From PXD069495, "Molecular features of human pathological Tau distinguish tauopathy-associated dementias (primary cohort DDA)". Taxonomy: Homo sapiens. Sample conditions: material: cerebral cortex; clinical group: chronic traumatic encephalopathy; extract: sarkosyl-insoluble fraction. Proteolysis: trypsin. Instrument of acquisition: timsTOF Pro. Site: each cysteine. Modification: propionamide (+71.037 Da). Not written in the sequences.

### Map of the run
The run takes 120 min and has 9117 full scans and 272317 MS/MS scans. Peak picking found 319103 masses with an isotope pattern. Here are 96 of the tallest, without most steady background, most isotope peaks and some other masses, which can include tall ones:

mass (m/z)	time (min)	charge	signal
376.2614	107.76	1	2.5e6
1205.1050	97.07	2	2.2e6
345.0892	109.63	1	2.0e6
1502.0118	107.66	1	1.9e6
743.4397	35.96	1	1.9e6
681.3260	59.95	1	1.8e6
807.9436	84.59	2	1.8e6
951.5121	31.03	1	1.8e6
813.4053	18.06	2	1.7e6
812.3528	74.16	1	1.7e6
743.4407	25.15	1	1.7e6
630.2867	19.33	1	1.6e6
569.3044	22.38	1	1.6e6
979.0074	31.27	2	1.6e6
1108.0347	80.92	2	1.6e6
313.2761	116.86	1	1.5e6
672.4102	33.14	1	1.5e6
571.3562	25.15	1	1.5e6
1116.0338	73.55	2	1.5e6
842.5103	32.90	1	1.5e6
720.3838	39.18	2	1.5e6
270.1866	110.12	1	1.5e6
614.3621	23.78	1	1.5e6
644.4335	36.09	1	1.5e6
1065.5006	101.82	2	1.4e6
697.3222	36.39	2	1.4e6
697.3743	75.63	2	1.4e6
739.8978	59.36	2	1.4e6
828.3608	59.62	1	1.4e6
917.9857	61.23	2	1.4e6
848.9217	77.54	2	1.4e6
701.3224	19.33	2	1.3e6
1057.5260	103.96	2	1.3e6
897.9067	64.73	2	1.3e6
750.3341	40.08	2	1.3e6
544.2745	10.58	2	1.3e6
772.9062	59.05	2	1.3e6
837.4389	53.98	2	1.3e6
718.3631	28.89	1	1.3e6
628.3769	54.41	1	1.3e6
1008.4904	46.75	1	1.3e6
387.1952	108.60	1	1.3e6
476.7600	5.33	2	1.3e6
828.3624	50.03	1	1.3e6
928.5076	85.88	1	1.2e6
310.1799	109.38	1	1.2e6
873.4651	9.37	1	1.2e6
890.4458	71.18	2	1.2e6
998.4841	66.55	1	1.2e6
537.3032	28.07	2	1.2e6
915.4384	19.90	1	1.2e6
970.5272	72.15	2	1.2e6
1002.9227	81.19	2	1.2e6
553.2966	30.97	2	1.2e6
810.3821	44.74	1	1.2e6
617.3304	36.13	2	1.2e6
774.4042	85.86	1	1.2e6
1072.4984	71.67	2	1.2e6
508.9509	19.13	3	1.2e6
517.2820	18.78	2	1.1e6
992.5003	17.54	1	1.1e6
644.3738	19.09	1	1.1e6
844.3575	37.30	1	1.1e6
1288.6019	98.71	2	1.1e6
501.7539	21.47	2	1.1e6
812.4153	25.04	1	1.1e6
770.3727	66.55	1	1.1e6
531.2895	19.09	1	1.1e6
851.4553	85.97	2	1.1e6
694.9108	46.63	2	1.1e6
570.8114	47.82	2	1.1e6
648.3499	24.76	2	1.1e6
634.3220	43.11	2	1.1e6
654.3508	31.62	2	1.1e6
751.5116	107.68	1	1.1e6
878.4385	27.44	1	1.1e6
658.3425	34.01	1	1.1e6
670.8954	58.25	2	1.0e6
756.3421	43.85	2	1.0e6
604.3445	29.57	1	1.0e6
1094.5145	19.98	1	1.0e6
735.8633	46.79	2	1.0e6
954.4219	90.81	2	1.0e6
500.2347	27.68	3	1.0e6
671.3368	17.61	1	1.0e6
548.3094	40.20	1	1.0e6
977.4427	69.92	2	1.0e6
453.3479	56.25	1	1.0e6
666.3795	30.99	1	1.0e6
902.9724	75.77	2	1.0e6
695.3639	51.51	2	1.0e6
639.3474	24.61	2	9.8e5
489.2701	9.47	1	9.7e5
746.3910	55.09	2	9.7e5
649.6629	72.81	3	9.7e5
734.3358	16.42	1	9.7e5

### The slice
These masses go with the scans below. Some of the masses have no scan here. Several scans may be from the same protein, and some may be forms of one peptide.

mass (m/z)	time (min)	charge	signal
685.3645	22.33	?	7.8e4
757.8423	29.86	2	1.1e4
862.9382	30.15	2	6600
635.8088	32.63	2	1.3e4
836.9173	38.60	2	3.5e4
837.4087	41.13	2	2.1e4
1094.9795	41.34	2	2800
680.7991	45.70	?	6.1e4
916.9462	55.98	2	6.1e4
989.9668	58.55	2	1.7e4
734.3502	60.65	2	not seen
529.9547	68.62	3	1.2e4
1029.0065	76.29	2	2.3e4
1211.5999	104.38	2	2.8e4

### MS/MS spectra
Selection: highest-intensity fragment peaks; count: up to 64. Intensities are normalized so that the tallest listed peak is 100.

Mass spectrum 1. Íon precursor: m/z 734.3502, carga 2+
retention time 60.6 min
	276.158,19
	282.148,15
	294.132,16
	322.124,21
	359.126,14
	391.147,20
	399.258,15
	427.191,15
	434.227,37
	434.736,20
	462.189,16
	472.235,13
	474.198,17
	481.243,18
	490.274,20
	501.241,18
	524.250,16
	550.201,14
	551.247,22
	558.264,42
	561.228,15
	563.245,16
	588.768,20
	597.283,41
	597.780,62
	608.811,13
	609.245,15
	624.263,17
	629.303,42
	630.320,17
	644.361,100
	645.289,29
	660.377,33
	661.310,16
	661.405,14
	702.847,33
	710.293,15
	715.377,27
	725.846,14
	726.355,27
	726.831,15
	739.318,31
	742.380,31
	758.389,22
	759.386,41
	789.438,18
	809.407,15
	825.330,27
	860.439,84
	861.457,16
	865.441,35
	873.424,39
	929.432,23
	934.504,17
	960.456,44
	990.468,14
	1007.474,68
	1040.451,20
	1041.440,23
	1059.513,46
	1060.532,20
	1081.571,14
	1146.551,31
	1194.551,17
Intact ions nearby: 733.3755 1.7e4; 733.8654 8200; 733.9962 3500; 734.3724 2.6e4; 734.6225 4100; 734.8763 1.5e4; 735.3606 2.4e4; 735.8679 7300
Fragment assignments:
501.241  y4+
558.264  y5+
629.303  y6+
742.380  y7+
873.424  y8+
960.456  y9+
1059.513  y10+
1146.551  y11+
322.124  b2+
391.147  b3-H2O+
294.132  a2+
Matches:
1. CFSVSMLAGPNDR (0.90)
Protein: Ubiquitin recognition factor in ER-associated degradation protein 1 (UFD1, Q92890)
Probably mixed in: FGAWM[Oxidation]TDPLASEK [z=2] - y2+ 276.158, y4+ 434.227, b5+ 609.245, y6+ 644.361, b6+ 710.293, y7+ 759.386, y8+ 860.439, y9+ 1007.474

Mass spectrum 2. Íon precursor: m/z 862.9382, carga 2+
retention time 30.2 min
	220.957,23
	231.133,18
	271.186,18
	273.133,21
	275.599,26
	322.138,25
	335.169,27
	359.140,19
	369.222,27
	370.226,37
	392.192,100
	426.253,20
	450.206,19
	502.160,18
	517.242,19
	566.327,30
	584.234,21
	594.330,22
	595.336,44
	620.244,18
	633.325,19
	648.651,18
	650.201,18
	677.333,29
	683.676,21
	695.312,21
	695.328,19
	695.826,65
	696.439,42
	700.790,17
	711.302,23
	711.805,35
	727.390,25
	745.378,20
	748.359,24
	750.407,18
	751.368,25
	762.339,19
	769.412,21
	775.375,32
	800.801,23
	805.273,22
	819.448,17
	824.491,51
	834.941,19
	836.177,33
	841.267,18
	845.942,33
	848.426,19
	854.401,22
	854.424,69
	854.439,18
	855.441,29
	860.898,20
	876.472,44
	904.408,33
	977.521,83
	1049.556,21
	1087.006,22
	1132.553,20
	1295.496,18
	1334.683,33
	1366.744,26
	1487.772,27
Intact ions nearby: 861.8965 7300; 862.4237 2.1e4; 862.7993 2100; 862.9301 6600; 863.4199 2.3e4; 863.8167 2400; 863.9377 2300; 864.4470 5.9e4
Fragment assignments: no ion series assigned
Matches: unidentified

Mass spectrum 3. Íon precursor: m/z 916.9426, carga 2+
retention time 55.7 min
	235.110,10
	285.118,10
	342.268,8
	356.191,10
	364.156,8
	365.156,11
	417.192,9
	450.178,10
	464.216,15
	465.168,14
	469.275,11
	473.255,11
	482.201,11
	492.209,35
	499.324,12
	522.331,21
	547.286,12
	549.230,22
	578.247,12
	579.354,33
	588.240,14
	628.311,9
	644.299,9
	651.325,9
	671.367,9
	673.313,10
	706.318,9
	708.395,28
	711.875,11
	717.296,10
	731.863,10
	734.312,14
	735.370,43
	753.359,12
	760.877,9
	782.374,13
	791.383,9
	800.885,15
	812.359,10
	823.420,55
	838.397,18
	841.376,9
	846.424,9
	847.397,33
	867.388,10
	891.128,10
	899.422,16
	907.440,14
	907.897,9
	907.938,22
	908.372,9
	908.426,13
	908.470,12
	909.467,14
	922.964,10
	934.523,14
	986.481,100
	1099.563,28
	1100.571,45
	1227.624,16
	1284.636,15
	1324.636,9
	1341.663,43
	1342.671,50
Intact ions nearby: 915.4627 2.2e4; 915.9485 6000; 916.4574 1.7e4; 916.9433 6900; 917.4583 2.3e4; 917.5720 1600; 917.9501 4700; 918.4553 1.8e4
Fragment assignments:
522.331  y4+
579.354  y5+
708.395  y6+
823.420  y7+
986.481  y8+
1099.563  y9+
1227.624  y10+
1284.636  y11+
1341.663  y12+
735.370  y13++
235.110  b2+
364.156  b3+
492.209  b4+
549.230  b5+
734.312  b7+
847.397  b8+
1324.636  y12-NH3+
791.383  y14-NH3++
588.240  b6-H2O+
717.296  b7-NH3+
464.216  a4+
706.318  a7+
907.938  precursor-H2O++
908.426  precursor-NH3++
356.191  internal GGQI
1342.671  y12+ isotope
Matches:
1. YAEQGGQIYDEGYLVK (0.99)
Protein: Alanine--tRNA ligase, cytoplasmic (AARS1, P49588)

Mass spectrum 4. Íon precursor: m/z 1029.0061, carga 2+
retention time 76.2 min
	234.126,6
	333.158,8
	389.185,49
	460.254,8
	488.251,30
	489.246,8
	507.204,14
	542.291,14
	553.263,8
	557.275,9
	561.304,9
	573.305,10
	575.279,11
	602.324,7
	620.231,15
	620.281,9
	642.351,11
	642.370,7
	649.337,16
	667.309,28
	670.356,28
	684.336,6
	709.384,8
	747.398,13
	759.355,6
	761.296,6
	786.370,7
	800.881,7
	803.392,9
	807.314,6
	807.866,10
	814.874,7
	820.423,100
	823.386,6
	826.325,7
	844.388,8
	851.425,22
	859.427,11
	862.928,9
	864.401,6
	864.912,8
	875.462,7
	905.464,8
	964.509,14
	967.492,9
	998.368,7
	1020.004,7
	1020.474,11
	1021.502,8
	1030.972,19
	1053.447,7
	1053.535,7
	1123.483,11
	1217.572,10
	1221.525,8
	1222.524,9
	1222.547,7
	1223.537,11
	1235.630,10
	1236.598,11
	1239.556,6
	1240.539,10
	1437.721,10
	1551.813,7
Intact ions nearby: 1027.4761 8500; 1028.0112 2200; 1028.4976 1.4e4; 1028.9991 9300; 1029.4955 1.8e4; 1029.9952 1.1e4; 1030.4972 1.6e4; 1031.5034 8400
Fragment assignments:
553.263  y4+
667.309  y5+
851.425  y7+
964.509  y8+
1235.630  y11+
1437.721  y13+
862.928  y15++
333.158  b3+
507.204  b4+
620.281  b5+
234.126  a2+
1020.004  precursor-H2O++
Matches:
1. NFACLTTGDVIAINYNEK (0.90)
Protein: Ubiquitin recognition factor in ER-associated degradation protein 1 (UFD1, Q92890)

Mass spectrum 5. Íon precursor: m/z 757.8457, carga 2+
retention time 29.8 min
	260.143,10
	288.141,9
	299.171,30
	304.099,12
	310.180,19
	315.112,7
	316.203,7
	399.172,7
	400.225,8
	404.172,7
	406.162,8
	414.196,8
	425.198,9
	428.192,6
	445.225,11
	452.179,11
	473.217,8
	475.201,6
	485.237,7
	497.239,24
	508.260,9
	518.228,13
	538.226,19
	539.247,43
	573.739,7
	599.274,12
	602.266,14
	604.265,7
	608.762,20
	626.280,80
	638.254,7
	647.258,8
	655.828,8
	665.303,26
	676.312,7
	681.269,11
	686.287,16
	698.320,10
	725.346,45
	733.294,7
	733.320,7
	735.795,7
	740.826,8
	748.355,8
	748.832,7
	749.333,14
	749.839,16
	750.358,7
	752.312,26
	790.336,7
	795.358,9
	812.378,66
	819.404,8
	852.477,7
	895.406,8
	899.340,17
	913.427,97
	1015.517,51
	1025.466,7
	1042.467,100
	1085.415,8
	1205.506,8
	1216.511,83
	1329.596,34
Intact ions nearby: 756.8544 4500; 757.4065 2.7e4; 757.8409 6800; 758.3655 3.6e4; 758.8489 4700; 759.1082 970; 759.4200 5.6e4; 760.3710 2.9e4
Fragment assignments:
310.180  y2+
425.198  y3+
539.247  y4+
626.280  y5+
725.346  y6+
812.378  y7+
913.427  y8+
1042.467  y9+
1216.511  y10+
608.762  y10++
1329.596  y11+
665.303  y11++
299.171  b3+
473.217  b4+
602.266  b5+
790.336  b7+
1205.506  b11+
795.358  y7-NH3+
895.406  y8-H2O+
686.287  b6-NH3+
445.225  a4+
748.832  precursor-H2O++
749.333  precursor-NH3++
304.099  internal CE
518.228  internal LCET
749.839  precursor-NH3++ isotope
Matches:
1. GQLCETSVSNDYK (0.99)
Protein: Protein arginine N-methyltransferase 8 (PRMT8, Q9NR22)

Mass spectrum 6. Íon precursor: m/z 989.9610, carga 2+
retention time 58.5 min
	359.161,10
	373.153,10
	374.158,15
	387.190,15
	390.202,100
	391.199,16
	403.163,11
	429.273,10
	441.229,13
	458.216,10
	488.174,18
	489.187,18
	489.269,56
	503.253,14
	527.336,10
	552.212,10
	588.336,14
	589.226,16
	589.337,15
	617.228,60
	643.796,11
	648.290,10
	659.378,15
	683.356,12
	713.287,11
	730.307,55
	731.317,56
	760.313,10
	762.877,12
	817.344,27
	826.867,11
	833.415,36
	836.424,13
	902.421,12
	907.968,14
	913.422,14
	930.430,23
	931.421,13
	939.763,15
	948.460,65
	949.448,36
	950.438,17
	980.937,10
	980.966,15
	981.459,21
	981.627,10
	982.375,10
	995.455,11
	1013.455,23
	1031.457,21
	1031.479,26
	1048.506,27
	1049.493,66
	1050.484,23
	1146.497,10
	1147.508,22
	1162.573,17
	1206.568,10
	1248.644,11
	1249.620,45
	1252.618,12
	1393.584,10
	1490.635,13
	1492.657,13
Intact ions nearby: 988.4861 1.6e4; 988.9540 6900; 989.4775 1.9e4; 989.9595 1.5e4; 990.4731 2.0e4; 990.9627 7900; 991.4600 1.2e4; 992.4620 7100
Fragment assignments: no ion series assigned
Matches: not identified

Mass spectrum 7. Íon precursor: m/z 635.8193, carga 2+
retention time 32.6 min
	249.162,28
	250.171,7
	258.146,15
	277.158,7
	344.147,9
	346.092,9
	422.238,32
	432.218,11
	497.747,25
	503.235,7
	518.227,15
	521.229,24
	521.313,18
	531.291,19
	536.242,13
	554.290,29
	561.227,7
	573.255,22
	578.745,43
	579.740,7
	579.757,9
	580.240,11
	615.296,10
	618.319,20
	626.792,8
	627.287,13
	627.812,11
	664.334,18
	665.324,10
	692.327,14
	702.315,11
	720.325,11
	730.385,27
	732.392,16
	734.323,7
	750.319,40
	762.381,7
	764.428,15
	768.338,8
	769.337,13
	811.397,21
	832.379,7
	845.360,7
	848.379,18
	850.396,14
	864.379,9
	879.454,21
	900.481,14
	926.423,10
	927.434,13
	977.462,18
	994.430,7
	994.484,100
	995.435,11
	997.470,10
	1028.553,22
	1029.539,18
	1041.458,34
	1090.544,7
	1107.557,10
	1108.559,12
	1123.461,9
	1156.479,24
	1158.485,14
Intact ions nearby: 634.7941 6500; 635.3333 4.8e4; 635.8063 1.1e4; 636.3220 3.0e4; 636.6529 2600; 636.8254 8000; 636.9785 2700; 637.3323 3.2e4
Fragment assignments:
422.238  y3+
521.313  y4+
764.428  y6+
879.454  y7+
994.484  y8+
497.747  y8++
1107.557  y9+
554.290  y9++
277.158  b2+
750.319  b6+
258.146  y2-NH3+
618.319  y5-H2O+
977.462  y8-NH3+
1090.544  y9-NH3+
832.379  b7-NH3+
249.162  a2+
344.147  internal IDD
1108.559  y9+ isotope
Matches:
1. YIDDKDVFQK (0.99)
Protein: Cullin-2 (CUL2, Q13617)

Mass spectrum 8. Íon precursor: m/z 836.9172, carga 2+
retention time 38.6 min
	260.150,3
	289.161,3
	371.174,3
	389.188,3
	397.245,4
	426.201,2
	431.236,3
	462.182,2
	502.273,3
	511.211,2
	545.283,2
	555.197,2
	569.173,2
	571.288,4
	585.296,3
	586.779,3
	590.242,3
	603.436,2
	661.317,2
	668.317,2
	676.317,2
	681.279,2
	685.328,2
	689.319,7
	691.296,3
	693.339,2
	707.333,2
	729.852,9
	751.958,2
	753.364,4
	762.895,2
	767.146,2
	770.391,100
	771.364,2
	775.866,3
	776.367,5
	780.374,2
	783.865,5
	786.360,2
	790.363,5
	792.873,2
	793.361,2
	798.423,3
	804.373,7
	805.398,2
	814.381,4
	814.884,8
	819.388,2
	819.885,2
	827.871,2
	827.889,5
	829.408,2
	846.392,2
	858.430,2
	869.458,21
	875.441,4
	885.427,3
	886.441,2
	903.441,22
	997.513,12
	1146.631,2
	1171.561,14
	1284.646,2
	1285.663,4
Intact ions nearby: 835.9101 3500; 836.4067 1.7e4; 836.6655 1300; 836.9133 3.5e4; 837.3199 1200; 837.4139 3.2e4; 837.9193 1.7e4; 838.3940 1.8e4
Fragment assignments:
289.161  y2+
431.236  y4+
545.283  y5+
770.391  y7+
869.458  y8+
997.513  y9+
1171.561  y10+
1284.646  y11+
729.852  y12++
780.374  y13++
389.188  b3+
502.273  b4+
676.317  b5+
804.373  b6+
903.441  b7+
753.364  y7-NH3+
771.364  y13-H2O++
371.174  b3-H2O+
786.360  b6-H2O+
885.427  b7-H2O+
875.441  a7+
462.182  internal CLC
590.242  internal CLCQ
Matches:
1. ITCLCQVPQNAANR (0.99)
Protein: Alanine--tRNA ligase, cytoplasmic (AARS1, P49588)

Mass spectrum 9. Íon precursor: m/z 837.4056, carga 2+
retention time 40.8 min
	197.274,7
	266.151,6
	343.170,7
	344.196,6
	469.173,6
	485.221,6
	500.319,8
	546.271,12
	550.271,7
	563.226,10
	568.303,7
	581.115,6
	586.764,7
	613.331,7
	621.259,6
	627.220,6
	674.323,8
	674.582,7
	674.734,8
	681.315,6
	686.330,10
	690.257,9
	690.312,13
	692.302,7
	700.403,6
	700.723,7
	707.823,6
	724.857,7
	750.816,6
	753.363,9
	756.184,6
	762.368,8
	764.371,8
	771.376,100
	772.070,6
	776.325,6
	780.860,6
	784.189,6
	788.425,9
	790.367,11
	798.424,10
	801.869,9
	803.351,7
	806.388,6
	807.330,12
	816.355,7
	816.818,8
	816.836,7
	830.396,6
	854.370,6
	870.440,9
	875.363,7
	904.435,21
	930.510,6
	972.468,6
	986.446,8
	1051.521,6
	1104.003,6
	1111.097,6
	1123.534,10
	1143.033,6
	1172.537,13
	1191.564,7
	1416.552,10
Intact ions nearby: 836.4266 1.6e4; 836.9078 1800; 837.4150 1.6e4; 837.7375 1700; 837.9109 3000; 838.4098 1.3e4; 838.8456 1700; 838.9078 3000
Fragment assignments:
546.271  y5+
674.323  y6+
771.376  y7+
870.440  y8+
1172.537  y10+
780.860  y13++
343.170  y3-NH3+
Matches:
1. ITCLCQVPQN[Deamidated]AANR (0.40)
2. ITCLCQVPQNAAN[Deamidated]R (0.25)
3. ITCLCQVPQ[Deamidated]NAANR (0.05)
4. another sequence or form (0.30)
The doubt is over which residue is modified.
Protein: Alanine--tRNA ligase, cytoplasmic (AARS1, P49588), if the peptide is right

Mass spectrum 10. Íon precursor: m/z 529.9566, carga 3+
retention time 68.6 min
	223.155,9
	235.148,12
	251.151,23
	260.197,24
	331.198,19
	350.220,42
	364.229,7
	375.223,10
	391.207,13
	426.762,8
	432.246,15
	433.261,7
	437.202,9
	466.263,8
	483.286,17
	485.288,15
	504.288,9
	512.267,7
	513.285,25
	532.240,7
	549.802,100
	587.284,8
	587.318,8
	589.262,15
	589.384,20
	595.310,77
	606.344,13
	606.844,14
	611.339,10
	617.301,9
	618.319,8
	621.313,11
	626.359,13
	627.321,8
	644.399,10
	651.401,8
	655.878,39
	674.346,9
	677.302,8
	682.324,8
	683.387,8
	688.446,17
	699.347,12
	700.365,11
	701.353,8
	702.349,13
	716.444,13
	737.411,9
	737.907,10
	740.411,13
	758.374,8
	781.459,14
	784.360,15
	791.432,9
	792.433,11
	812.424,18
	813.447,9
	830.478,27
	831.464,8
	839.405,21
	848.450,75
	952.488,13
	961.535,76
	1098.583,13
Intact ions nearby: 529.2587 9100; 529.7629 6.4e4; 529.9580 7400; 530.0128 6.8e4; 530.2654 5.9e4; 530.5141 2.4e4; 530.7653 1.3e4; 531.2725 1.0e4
Fragment assignments:
260.197  y2+
375.223  y3+
432.246  y4+
595.310  y5+
791.432  y7+
848.450  y8+
961.535  y9+
549.802  y10++
606.344  y11++
655.878  y12++
737.411  y13++
627.321  b6+
740.411  b7+
223.155  internal LH-CO
251.151  internal LH
350.220  internal VLH
391.207  internal HIGT[Dehydrated]
513.285  internal YVLH
606.844  y11++ isotope
737.907  y13++ isotope
Matches:
1. GGYVLHIGT[Dehydrated]IYGDLK (0.85)
2. another sequence or form (0.15)
Protein: Alanine--tRNA ligase, cytoplasmic (AARS1, P49588)

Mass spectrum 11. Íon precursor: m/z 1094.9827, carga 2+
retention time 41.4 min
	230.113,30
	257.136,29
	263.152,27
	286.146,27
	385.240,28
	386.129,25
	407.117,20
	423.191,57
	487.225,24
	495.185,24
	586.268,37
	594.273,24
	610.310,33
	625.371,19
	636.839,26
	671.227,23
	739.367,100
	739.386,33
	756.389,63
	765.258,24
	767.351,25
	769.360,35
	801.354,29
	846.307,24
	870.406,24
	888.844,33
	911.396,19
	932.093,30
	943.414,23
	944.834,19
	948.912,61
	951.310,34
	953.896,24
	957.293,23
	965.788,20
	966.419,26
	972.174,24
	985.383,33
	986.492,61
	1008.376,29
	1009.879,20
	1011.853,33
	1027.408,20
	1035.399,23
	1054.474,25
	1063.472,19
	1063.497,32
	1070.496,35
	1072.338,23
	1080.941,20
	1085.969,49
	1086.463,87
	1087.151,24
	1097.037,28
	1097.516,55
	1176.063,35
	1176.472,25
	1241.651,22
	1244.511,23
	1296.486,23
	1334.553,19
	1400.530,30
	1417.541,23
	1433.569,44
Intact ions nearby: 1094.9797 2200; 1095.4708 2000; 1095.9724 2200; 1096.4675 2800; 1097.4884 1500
Fragment assignments:
423.191  y3+
801.354  y6+
1176.472  y9+
1433.569  y11+
966.419  y16++
756.389  b7+
911.396  y7-CH4SO+
739.367  b7-NH3+
230.113  a2+
1085.969  precursor-H2O++
1086.463  precursor-NH3++
Matches:
1. QEASNLLQESNCSQYM[Oxidation]EK (0.90)
Protein: Cullin-2 (CUL2, Q13617)

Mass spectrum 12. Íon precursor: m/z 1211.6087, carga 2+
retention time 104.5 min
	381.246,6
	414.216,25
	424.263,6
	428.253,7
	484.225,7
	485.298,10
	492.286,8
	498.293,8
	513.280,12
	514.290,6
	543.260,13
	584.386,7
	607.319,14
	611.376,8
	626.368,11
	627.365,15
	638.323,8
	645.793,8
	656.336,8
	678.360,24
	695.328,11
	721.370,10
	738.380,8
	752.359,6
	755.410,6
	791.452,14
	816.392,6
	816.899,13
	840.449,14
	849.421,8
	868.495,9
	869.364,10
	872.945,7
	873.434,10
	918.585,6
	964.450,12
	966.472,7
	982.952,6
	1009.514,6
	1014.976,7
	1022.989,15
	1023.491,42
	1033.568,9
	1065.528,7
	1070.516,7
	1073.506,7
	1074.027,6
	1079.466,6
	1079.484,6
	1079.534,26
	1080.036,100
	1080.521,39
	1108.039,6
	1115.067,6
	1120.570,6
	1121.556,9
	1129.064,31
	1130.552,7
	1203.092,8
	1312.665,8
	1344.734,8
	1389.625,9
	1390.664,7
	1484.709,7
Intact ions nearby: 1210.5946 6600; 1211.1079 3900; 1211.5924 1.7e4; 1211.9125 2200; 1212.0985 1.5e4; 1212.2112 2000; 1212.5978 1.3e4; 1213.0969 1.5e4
Fragment assignments:
492.286  y4+
678.360  y5+
791.452  y6+
1033.568  y8+
607.319  b6+
721.370  b7+
849.421  b8+
964.450  b9+
1079.484  b10+
645.793  b12++
1389.625  b13+
695.328  b13++
816.392  b15++
872.945  b16++
1022.989  b18++
1079.534  b19++
1129.064  b20++
1484.709  b14-H2O+
1070.516  b19-H2O++
1120.570  b20-NH3++
1203.092  precursor-NH3++
414.216  internal IWN
513.280  internal WNLV
543.260  internal EIWN
Matches:
1. DAAHLVNQDDPNVLEIWNLVF (0.99)
Protein: Alanine--tRNA ligase, cytoplasmic (AARS1, P49588)

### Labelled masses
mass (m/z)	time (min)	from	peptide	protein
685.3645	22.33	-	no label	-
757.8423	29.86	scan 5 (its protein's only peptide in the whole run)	GQLCETSVSNDYK	PRMT8 (rests on one peptide)
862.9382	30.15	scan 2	no label	-
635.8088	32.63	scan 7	YIDDKDVFQK	CUL2
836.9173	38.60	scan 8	ITCLCQVPQNAANR	AARS1
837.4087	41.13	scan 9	ITCLCQVPQN[Deamidated]AANR (only a guess)	AARS1, if the peptide is right
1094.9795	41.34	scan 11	QEASNLLQESNCSQYM[Oxidation]EK	CUL2
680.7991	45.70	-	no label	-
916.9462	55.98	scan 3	YAEQGGQIYDEGYLVK	AARS1
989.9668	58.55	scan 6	no label	-
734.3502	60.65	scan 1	CFSVSMLAGPNDR	UFD1
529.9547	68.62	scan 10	GGYVLHIGT[Dehydrated]IYGDLK	AARS1
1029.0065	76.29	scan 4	NFACLTTGDVIAINYNEK	UFD1
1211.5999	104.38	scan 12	DAAHLVNQDDPNVLEIWNLVF	AARS1

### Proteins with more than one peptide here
- Scans 1 and 4: 2 peptides of Ubiquitin recognition factor in ER-associated degradation protein 1 (UFD1, Q92890). These scans cover residues 25-37 and 148-165 of its 307 residues.
- Scans 3, 8, 10 and 12: 4 peptides of Alanine--tRNA ligase, cytoplasmic (AARS1, P49588). These scans cover residues 199-219, 535-550, 570-584 and 899-912 of its 968 residues. Scan 9 may belong here too.
- Scans 7 and 11: 2 peptides of Cullin-2 (CUL2, Q13617). These scans cover residues 221-238 and 424-433 of its 745 residues.